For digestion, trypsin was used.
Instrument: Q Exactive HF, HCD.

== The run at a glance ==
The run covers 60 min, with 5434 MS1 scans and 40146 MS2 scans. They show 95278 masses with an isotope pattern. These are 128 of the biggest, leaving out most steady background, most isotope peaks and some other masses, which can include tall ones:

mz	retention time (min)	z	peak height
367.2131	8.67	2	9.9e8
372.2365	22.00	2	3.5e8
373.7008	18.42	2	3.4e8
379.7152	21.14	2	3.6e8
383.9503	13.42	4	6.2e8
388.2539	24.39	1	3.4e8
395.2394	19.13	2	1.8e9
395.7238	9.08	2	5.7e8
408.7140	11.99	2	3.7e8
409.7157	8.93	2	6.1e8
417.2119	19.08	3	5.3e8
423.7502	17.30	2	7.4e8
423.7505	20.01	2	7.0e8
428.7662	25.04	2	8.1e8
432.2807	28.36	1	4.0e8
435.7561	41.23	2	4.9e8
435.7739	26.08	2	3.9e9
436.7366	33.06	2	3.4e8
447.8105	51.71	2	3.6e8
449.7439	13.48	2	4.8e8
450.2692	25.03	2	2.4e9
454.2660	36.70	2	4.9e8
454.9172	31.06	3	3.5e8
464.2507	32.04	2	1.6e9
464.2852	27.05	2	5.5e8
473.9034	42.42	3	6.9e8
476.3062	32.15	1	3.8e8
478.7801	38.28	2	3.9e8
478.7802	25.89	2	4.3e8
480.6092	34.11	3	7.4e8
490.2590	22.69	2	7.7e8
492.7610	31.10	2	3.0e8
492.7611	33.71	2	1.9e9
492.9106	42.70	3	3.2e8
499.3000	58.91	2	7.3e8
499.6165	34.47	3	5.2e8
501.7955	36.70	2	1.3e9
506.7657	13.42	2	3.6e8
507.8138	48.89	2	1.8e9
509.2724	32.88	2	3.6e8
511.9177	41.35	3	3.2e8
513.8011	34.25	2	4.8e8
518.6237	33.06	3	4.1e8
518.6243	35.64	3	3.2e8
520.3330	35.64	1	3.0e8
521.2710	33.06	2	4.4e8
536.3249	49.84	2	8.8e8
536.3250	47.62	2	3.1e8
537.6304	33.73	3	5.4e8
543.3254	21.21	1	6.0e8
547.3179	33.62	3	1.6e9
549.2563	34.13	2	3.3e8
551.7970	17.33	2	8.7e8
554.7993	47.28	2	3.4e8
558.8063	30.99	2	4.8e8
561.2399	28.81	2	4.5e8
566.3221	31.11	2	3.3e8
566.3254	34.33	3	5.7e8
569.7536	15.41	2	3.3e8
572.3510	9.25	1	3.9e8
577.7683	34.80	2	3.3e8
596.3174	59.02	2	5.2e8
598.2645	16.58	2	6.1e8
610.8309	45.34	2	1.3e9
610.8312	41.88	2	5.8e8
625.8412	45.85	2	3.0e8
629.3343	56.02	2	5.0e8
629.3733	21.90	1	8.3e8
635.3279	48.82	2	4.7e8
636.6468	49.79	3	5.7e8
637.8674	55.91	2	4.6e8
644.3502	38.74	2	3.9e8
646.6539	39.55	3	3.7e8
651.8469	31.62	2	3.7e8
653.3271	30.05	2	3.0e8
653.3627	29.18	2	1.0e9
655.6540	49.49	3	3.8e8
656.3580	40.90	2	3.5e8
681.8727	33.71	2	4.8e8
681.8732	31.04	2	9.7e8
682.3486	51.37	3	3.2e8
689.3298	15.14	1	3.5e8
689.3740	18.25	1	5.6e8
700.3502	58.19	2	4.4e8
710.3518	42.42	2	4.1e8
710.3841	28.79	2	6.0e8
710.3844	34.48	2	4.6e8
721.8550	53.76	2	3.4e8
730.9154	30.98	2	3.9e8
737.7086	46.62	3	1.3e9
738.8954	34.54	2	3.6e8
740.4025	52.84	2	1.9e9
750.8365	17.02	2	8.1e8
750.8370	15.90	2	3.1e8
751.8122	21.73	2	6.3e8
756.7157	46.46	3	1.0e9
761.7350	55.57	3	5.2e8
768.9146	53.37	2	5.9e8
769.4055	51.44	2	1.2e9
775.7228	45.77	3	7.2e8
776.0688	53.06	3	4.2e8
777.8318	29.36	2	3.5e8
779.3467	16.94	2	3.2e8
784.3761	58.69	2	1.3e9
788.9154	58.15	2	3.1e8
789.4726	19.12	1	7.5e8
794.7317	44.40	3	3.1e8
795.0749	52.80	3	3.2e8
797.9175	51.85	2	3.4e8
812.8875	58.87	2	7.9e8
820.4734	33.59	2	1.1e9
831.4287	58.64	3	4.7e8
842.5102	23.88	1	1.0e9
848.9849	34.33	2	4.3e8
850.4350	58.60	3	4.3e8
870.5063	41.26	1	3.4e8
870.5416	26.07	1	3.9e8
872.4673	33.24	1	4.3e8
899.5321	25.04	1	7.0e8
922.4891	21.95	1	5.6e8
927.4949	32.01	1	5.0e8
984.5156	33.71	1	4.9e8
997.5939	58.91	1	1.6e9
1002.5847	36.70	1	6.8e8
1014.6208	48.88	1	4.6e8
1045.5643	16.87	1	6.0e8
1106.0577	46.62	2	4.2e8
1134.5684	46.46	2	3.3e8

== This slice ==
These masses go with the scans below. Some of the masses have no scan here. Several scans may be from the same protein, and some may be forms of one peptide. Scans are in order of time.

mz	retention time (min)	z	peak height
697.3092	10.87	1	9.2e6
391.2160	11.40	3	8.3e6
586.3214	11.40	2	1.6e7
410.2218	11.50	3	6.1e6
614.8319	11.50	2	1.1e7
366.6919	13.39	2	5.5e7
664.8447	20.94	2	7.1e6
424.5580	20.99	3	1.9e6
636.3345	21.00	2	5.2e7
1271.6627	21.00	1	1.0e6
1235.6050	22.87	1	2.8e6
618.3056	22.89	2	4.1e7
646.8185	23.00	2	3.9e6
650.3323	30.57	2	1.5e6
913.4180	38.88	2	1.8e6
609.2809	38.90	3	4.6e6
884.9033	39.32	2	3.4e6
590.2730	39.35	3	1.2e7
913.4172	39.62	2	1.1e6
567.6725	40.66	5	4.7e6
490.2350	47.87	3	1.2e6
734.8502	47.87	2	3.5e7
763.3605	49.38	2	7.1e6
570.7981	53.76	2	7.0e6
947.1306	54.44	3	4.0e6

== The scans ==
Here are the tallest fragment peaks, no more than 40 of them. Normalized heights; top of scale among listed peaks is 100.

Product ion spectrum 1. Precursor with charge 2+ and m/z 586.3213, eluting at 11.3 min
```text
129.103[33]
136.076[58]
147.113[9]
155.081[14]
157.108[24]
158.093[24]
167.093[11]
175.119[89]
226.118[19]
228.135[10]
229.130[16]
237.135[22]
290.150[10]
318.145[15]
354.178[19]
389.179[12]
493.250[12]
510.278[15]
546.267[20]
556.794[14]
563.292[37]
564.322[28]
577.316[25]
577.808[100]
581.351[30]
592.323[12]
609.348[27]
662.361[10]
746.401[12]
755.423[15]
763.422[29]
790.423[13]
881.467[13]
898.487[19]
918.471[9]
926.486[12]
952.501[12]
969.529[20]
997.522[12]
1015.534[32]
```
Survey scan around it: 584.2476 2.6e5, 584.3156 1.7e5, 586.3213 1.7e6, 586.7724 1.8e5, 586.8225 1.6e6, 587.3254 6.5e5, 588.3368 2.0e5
ID: RPQQVPGYAR
How sure: confident, 99%
Explained peaks: immonium Y at 136.08, int(PG) at 155.08, y1-H2O at 157.11, y1-NH3 at 158.09, y1 at 175.12, int(PQ) at 226.12, int(QV) at 228.14, y2-NH3 at 229.13, b2-NH3 at 237.14, int(PGY) at 318.15, int(PQQ) at 354.18, int(PGYA) at 389.18, b4-NH3 at 493.25, b4 at 510.28, y5-NH3 at 546.27, y5 at 563.29, precursor-H2O++ at 577.32, precursor-NH3++ at 577.81, a5 at 581.35, b5-NH3 at 592.32, b5 at 609.35, y6 at 662.36, b7-NH3 at 746.40, b7 at 763.42, y7 at 790.42, a8 at 898.49, y8 at 918.47, b8 at 926.49, a9 at 969.53, b9 at 997.52, y9 at 1015.53

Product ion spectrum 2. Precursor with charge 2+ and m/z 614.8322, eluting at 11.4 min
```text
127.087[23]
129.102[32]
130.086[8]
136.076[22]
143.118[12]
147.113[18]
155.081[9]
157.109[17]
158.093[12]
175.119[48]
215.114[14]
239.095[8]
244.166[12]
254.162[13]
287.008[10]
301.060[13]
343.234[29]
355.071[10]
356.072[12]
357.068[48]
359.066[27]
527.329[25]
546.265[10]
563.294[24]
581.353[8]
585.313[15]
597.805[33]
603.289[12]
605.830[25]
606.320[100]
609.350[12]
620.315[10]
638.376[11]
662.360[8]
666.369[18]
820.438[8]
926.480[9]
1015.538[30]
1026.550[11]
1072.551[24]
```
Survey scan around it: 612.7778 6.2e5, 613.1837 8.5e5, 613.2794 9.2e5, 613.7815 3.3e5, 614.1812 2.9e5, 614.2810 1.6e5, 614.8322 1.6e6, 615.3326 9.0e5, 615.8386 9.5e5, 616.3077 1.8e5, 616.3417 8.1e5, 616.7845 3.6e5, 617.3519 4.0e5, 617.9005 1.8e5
ID: none found

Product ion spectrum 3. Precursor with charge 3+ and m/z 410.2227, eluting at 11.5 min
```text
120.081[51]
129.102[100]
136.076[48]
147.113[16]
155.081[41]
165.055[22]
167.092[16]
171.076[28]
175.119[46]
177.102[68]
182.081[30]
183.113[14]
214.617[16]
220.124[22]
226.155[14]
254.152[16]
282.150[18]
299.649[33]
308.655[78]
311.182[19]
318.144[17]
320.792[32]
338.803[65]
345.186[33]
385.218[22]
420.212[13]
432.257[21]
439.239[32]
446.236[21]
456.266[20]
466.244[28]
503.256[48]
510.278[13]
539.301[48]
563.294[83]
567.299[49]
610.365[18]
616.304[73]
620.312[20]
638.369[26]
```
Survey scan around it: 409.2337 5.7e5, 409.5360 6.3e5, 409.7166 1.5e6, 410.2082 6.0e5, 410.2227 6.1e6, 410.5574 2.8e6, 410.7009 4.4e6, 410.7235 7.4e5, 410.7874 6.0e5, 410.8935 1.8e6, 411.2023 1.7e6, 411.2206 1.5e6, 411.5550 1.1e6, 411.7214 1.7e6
Relative to scan 1, this peptide measures about 57.02 Da heavier. Shared peaks include scan 1's y1 and y5. Moved by the same mass: that scan's b4 to 567.30.
ID: (+57.02)-RPQQVPGYAR
How sure: leaning, 65%
Close rivals: another sequence or form (doubtful, 35%)
Explained peaks: immonium Y at 136.08, y1 at 175.12, b3++ at 220.12, int(VPG) at 254.15, y5++ at 282.15, b2 at 311.18, int(PGY) at 318.14, b3 at 439.24, y4 at 466.24, a4 at 539.30, y5 at 563.29, b4 at 567.30

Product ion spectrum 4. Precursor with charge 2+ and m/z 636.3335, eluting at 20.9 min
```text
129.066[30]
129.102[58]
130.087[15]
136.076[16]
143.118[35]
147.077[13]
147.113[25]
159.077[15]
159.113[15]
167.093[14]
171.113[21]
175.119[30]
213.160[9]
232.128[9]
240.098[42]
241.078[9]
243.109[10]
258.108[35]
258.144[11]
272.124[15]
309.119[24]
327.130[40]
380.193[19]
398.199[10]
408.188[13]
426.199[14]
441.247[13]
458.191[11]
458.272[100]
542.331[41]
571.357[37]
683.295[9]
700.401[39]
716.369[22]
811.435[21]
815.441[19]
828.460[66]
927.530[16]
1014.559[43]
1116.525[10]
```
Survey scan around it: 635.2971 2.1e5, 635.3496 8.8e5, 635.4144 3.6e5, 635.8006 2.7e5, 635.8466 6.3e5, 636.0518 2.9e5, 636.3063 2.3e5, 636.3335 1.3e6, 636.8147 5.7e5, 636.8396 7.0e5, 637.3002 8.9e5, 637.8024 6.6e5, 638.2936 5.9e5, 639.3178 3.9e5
ID: EQSVQEIPVSR
How sure: confident, 99%
Explained peaks: y1 at 175.12, b2-H2O at 240.10, b2-NH3 at 241.08, b2 at 258.11, b3-H2O at 327.13, b4-H2O at 426.20, y4-NH3 at 441.25, y4 at 458.27, y5 at 571.36, b6-H2O at 683.30, y6 at 700.40, y7-NH3 at 811.44, y7 at 828.46, y8 at 927.53, y9 at 1014.56

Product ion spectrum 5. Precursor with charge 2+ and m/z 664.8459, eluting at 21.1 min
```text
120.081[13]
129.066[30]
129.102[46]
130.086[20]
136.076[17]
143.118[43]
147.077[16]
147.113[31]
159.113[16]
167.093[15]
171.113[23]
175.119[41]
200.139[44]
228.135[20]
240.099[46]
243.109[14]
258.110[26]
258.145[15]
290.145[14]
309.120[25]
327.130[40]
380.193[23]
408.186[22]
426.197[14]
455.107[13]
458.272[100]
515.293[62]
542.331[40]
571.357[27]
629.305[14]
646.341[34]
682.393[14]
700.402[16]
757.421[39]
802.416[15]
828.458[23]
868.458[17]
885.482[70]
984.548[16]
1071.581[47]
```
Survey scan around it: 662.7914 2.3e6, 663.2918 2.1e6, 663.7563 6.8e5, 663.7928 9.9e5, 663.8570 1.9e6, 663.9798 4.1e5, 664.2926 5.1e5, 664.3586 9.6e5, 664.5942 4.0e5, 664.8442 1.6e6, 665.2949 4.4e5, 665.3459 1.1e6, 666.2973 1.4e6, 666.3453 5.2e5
Compared with scan 4, the neutral mass is about 57.02 Da heavier. The peaks in common include scan 4's b2, y1, y4 and y5. Shifted by that mass: that scan's y6 to 757.42, y7 to 885.48, y8 to 984.55, y9 to 1071.58.
ID: EQSVQE(+57.02)IPVSR
How sure: leaning, 75%
Close rivals: another sequence or form (doubtful, 25%)
Explained peaks: y1 at 175.12, int(VQ-CO) at 200.14, int(VQ) at 228.14, b2-H2O at 240.10, b2 at 258.11, b3-H2O at 327.13, b4-H2O at 426.20, y4 at 458.27, y5 at 571.36, y6 at 757.42, y7-NH3 at 868.46, y7 at 885.48, y8 at 984.55, y9 at 1071.58

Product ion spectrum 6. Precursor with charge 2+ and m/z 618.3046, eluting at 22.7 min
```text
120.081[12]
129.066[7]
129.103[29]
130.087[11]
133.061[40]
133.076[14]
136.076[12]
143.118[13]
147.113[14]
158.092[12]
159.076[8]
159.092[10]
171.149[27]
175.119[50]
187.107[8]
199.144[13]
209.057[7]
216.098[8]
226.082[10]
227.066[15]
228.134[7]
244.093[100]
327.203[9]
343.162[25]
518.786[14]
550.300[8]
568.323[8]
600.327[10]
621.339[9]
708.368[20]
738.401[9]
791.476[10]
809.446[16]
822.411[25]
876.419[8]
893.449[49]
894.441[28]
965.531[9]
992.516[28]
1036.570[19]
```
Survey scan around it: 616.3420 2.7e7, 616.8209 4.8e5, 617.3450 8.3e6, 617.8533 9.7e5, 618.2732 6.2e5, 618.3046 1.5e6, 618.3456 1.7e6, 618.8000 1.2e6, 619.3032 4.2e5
ID: DQVANSAFVER
How sure: confident, 99%
Explained peaks: immonium F at 120.08, y1-NH3 at 158.09, int(SA) at 159.08, y1 at 175.12, a2 at 216.10, b2-H2O at 226.08, b2-NH3 at 227.07, int(QV) at 228.13, b2 at 244.09, b3 at 343.16, y4 at 550.30, y5 at 621.34, y6 at 708.37, y7 at 822.41, y8-NH3 at 876.42, y8 at 893.45, y9 at 992.52

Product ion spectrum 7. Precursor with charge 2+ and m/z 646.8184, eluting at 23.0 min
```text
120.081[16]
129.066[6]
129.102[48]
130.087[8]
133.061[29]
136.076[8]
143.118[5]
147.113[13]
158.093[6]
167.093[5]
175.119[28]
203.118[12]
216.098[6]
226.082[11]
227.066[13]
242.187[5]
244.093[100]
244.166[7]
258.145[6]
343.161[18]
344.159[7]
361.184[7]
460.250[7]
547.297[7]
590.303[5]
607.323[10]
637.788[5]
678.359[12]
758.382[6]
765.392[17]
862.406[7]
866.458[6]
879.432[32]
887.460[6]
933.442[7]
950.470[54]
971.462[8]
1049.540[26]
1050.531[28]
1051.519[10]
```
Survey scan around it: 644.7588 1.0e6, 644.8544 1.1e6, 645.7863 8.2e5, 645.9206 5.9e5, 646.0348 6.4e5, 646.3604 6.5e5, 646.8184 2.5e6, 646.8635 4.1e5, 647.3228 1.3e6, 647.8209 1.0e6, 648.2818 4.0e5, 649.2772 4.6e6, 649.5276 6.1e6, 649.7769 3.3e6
Compared with scan 6, the neutral mass is about 57.03 Da heavier. The peaks in common include scan 6's b2, b3 and y1. Shifted by that mass: scan 6's y4 to 607.32, y5 to 678.36, y6 to 765.39, y7 to 879.43, y8 to 950.47.
ID: DQVANSAFVE(+57.02)R
How sure: fairly confident, 90%
Explained peaks: immonium F at 120.08, y1-NH3 at 158.09, y1 at 175.12, a2 at 216.10, b2-H2O at 226.08, b2-NH3 at 227.07, b2 at 244.09, b3 at 343.16, y2-NH3 at 344.16, y2 at 361.18, y3 at 460.25, y4 at 607.32, y5 at 678.36, y6 at 765.39, y7-NH3 at 862.41, y7 at 879.43, y8-NH3 at 933.44, y8 at 950.47, y9 at 1049.54

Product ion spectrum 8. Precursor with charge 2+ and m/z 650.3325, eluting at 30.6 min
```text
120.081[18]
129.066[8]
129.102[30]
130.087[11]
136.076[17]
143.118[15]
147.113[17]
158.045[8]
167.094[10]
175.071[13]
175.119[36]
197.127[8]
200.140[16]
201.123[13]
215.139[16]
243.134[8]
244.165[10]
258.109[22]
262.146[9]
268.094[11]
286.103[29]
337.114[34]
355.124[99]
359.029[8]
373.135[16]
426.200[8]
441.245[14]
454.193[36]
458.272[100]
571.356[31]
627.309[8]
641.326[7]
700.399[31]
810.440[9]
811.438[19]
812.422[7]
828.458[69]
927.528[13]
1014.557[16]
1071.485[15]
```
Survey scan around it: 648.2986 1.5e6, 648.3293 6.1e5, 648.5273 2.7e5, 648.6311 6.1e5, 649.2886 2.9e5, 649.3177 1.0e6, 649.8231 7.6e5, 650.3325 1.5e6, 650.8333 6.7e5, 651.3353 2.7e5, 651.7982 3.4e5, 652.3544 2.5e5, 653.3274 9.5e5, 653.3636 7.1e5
Compared with scan 4, this peptide measures about 28.00 Da heavier. Shared peaks include scan 4's y1, y4, y5, y6, y7, y8 and y9. Shifted by that mass: that scan's b2 to 286.10.
ID: (+27.99)-EQSVQEIPVSR
How sure: fairly confident, 90%
Explained peaks: b1 at 158.05, y1 at 175.12, int(PV) at 197.13, int(EI-CO) at 215.14, int(EI) at 243.13, a2 at 258.11, b2-H2O at 268.09, b2 at 286.10, b3-H2O at 355.12, b3 at 373.14, y4-NH3 at 441.25, b4-H2O at 454.19, y4 at 458.27, y5 at 571.36, precursor-H2O++ at 641.33, y6 at 700.40, y7-H2O at 810.44, y7-NH3 at 811.44, y7 at 828.46, y8 at 927.53, y9 at 1014.56

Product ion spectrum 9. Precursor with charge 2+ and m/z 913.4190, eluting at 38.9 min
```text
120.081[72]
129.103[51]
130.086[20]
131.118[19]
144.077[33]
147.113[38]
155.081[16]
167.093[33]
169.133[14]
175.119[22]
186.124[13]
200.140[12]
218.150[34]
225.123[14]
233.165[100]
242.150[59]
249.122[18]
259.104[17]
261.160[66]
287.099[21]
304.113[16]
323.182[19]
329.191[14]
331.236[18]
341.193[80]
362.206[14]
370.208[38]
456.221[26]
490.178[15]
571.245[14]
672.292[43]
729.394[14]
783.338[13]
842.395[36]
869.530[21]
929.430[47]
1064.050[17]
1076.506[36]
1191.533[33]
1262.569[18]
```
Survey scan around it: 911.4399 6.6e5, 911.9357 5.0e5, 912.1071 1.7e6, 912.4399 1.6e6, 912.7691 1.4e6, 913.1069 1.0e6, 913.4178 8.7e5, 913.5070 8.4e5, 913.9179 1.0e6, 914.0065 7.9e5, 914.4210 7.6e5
ID: IFTSDADFSGITDDH(+57.02)K
How sure: fairly confident, 90%
Explained peaks: immonium F at 120.08, y1-H2O at 129.10, y1-NH3 at 130.09, y1 at 147.11, a2 at 233.17, int(FT) at 249.12, b2 at 261.16, int(TSD) at 304.11, y2-H2O at 323.18, y2 at 341.19, b3 at 362.21, y3 at 456.22, y4 at 571.25, y5 at 672.29, y14++ at 783.34, y7 at 842.40, y8 at 929.43, y9 at 1076.51, y10 at 1191.53, y11 at 1262.57

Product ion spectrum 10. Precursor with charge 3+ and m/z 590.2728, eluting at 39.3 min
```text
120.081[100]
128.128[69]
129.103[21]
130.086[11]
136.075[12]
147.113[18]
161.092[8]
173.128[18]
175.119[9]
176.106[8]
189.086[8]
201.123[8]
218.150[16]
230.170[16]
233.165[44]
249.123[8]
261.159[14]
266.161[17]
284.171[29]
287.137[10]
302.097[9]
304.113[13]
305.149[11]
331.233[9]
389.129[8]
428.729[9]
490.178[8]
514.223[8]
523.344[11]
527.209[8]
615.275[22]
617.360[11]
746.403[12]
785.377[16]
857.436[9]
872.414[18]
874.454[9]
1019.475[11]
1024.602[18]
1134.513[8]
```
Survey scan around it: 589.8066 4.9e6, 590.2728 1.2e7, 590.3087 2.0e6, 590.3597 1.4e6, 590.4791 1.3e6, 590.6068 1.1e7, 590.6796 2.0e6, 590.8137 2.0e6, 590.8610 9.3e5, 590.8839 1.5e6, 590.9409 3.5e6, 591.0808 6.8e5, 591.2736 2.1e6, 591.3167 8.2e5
Relative to scan 9, the neutral mass is about 57.03 Da lighter. Shared peaks include scan 9's b2 and y1. Shifted by that mass: that scan's y2 to 284.17, y4 to 514.22, y5 to 615.28, y7 to 785.38, y8 to 872.41.
ID: IFTSDADFSGITDDHK
How sure: confident, 99%
Explained peaks: immonium F at 120.08, y1-H2O at 129.10, y1-NH3 at 130.09, y1 at 147.11, int(TS-CO) at 161.09, int(TS) at 189.09, a2 at 233.17, int(FT) at 249.12, b2 at 261.16, y2-H2O at 266.16, y2 at 284.17, int(DAD) at 302.10, int(TSD) at 304.11, int(SDAD) at 389.13, y4 at 514.22, y5 at 615.28, y7 at 785.38, y8 at 872.41, y9 at 1019.48, y10 at 1134.51

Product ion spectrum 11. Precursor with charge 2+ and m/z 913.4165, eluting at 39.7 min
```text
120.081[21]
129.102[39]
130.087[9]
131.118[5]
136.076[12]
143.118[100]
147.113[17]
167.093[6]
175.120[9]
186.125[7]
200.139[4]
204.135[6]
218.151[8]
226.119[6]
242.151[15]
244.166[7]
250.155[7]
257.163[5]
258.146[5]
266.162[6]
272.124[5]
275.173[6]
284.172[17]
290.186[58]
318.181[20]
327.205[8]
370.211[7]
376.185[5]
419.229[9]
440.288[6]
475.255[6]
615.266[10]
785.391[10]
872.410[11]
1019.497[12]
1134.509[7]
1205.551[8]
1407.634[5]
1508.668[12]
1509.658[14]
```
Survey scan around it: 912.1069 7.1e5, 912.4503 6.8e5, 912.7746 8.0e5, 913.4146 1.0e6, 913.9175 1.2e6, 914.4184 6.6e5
Compared with scan 10, the neutral mass is about 57.02 Da heavier. Recurring here: that scan's y1, y2, y5, y7, y8 and y10. Moved by the same mass: scan 10's b2 to 318.18.
ID: (+57.02)-IFTSDADFSGITDDHK
How sure: leaning, 70%
Close rivals: another sequence or form (doubtful, 30%)
Explained peaks: immonium F at 120.08, y1-H2O at 129.10, y1-NH3 at 130.09, a1 at 143.12, y1 at 147.11, int(SGI) at 258.15, y2-H2O at 266.16, y2 at 284.17, a2 at 290.19, b2 at 318.18, b3 at 419.23, y5 at 615.27, y7 at 785.39, y8 at 872.41, y10 at 1134.51, y11 at 1205.55, y14 at 1508.67

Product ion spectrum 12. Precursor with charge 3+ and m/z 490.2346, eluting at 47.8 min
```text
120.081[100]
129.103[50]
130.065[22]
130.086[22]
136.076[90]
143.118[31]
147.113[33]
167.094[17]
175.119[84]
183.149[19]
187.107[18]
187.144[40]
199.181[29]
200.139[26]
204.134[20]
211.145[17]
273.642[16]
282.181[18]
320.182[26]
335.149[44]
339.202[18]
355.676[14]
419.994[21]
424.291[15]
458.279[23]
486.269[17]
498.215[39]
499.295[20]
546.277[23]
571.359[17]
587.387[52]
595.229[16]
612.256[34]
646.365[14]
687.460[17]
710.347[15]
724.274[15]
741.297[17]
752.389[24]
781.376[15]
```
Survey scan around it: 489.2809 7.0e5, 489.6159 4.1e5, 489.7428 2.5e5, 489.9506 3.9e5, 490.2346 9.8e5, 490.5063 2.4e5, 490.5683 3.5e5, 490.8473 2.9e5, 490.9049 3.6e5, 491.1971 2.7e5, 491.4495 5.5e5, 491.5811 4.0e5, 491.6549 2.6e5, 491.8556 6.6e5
ID: FPLAGLEENYC(+57.02)R
How sure: confident, 99%
Explained peaks: immonium F at 120.08, immonium Y at 136.08, y1 at 175.12, int(PLA) at 282.18, y2 at 335.15, int(PLAG) at 339.20, a5 at 458.28, b5 at 486.27, y3 at 498.22, y4-NH3 at 595.23, y4 at 612.26, y5-NH3 at 724.27, y5 at 741.30

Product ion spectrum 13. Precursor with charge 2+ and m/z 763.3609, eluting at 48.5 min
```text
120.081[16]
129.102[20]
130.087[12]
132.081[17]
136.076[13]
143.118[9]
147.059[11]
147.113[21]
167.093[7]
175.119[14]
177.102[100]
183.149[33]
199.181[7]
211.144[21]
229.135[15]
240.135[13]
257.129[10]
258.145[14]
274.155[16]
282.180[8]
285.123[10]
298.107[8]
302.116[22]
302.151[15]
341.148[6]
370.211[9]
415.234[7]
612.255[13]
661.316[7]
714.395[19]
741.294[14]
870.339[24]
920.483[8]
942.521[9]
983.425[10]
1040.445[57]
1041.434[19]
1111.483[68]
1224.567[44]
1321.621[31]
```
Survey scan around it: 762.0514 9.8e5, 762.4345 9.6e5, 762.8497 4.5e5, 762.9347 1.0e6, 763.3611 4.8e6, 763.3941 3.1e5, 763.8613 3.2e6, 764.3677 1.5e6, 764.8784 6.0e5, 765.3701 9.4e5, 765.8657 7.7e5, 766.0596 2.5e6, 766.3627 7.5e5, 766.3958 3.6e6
Against scan 12, this peptide measures about 57.03 Da heavier. Recurring here: scan 12's y1, y4 and y5.
ID: (+57.02)-FPLAGLEENYC(+57.02)R
How sure: leaning, 75%
Close rivals: another sequence or form (doubtful, 25%)
Explained peaks: immonium F at 120.08, immonium Y at 136.08, y1 at 175.12, a1 at 177.10, int(PL-CO) at 183.15, int(PL) at 211.14, a2 at 274.16, int(PLA) at 282.18, b2 at 302.15, b3 at 415.23, y4 at 612.26, y11++ at 661.32, y5 at 741.29, y6 at 870.34, y7 at 983.43, y8 at 1040.45, y9 at 1111.48, y10 at 1224.57, y11 at 1321.62

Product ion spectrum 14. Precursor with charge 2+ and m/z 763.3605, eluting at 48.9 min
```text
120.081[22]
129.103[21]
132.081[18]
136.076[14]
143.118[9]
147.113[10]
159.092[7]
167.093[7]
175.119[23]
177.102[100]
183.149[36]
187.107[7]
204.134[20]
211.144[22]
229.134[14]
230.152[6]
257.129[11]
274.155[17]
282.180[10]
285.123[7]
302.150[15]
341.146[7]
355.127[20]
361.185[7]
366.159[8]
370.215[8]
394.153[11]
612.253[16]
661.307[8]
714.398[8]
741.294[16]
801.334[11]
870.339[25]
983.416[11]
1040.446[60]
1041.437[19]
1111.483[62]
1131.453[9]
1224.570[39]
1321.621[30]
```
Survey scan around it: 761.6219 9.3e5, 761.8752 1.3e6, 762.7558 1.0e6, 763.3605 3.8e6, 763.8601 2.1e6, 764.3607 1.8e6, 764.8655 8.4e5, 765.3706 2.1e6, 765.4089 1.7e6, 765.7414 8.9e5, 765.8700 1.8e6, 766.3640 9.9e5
Compared with scan 12, the neutral mass is about 57.02 Da heavier. Recurring here: scan 12's y1, y4 and y5.
ID: (+57.02)-FPLAGLEENYC(+57.02)R
How sure: leaning, 70%
Close rivals: another sequence or form (doubtful, 30%)
Explained peaks: immonium F at 120.08, immonium Y at 136.08, y1 at 175.12, a1 at 177.10, int(PL-CO) at 183.15, int(PL) at 211.14, a2 at 274.16, int(PLA) at 282.18, b2 at 302.15, y4 at 612.25, y11++ at 661.31, y5 at 741.29, y6 at 870.34, y7 at 983.42, y8 at 1040.45, y9 at 1111.48, y10 at 1224.57, y11 at 1321.62

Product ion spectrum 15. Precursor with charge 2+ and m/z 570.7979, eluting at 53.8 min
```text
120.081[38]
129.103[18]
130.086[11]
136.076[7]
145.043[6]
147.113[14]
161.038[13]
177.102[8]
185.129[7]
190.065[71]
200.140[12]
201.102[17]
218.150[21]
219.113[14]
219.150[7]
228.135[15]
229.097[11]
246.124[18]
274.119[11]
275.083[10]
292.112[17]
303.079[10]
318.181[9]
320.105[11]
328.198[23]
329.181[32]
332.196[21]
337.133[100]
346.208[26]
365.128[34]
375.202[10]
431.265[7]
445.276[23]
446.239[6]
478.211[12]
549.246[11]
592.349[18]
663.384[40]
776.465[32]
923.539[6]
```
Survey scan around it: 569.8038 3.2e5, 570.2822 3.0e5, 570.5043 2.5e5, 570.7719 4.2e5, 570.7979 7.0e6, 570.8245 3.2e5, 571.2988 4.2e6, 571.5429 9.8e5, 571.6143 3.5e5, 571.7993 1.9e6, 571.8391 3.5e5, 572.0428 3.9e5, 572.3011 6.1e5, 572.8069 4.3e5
ID: (+57.02)-C(+57.02)FLAFVQAK
How sure: leaning, 75%
Close rivals: another sequence or form (doubtful, 25%)
Explained peaks: immonium F at 120.08, y1-H2O at 129.10, y1-NH3 at 130.09, y1 at 147.11, int(LA) at 185.13, a1 at 190.07, y2-H2O at 200.14, y2 at 218.15, int(AF) at 219.11, int(VQ) at 228.14, int(AFV) at 318.18, y3-H2O at 328.20, y3-NH3 at 329.18, y6++ at 332.20, a2 at 337.13, y3 at 346.21, b2 at 365.13, int(FVQ) at 375.20, int(LAFV) at 431.27, y4 at 445.28, int(AFVQ) at 446.24, b3 at 478.21, b4 at 549.25, y5 at 592.35, y6 at 663.38, y7 at 776.47, y8 at 923.54

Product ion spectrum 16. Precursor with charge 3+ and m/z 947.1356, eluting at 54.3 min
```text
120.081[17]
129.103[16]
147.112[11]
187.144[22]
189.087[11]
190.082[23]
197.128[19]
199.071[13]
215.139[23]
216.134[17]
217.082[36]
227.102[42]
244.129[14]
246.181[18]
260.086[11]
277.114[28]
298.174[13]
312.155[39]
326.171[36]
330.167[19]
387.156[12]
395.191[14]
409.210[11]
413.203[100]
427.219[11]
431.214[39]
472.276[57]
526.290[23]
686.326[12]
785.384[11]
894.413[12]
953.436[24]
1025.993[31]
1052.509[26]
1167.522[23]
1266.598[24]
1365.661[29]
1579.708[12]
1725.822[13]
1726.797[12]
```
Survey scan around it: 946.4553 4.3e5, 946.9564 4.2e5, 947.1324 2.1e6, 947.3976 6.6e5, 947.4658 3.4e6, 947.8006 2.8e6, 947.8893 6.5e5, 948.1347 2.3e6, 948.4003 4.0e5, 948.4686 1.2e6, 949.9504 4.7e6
ID: DTLTISGTPEVTC(+57.02)VVVDVGH(+57.02)DDPEVK
How sure: doubtful, 15%
Close rivals: DTLTISGTPEVTC(+57.02)VVVDVGHDD(+57.02)PEVK (doubtful, 10%); DTLTISGTPEVTC(+57.02)VVVDVGHD(+57.02)DPEVK (doubtful, 10%); another sequence or form (leaning, 65%)
Explained peaks, taking the likeliest candidate: y1-H2O at 129.10, y1 at 147.11, int(TL-CO) at 187.14, a2 at 189.09, int(TL-H2O) at 197.13, b2-H2O at 199.07, int(TL) at 215.14, b2 at 217.08, int(PE) at 227.10, y2 at 246.18, b3-H2O at 312.16, int(PEV) at 326.17, b3 at 330.17, b4-H2O at 413.20, int(TPEV) at 427.22, b4 at 431.21, y4 at 472.28, b5-H2O at 526.29, y8 at 953.44, y18++ at 1025.99, y9 at 1052.51, y10 at 1167.52, y11 at 1266.60, y12 at 1365.66, y15 at 1725.82

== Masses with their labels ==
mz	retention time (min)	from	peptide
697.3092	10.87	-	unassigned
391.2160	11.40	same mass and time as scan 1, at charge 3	RPQQVPGYAR
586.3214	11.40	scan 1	RPQQVPGYAR
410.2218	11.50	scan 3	(+57.02)-RPQQVPGYAR (uncertain)
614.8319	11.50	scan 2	unassigned
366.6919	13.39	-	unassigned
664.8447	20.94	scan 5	EQSVQE(+57.02)IPVSR (uncertain)
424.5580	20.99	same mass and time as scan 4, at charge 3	EQSVQEIPVSR
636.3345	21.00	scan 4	EQSVQEIPVSR
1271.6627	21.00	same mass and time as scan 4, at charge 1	EQSVQEIPVSR
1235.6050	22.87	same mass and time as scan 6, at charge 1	DQVANSAFVER
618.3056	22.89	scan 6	DQVANSAFVER
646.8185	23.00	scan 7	DQVANSAFVE(+57.02)R
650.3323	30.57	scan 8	(+27.99)-EQSVQEIPVSR
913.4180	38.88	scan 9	IFTSDADFSGITDDH(+57.02)K
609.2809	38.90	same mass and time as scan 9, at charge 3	IFTSDADFSGITDDH(+57.02)K
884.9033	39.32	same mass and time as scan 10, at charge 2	IFTSDADFSGITDDHK
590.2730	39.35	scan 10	IFTSDADFSGITDDHK
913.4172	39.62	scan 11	(+57.02)-IFTSDADFSGITDDHK (uncertain)
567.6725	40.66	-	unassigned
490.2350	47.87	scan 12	FPLAGLEENYC(+57.02)R
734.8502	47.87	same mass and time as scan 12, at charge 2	FPLAGLEENYC(+57.02)R
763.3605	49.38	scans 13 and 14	(+57.02)-FPLAGLEENYC(+57.02)R (uncertain)
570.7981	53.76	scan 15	(+57.02)-C(+57.02)FLAFVQAK (uncertain)
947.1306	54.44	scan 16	DTLTISGTPEVTC(+57.02)VVVDVGH(+57.02)DDPEVK (only a guess)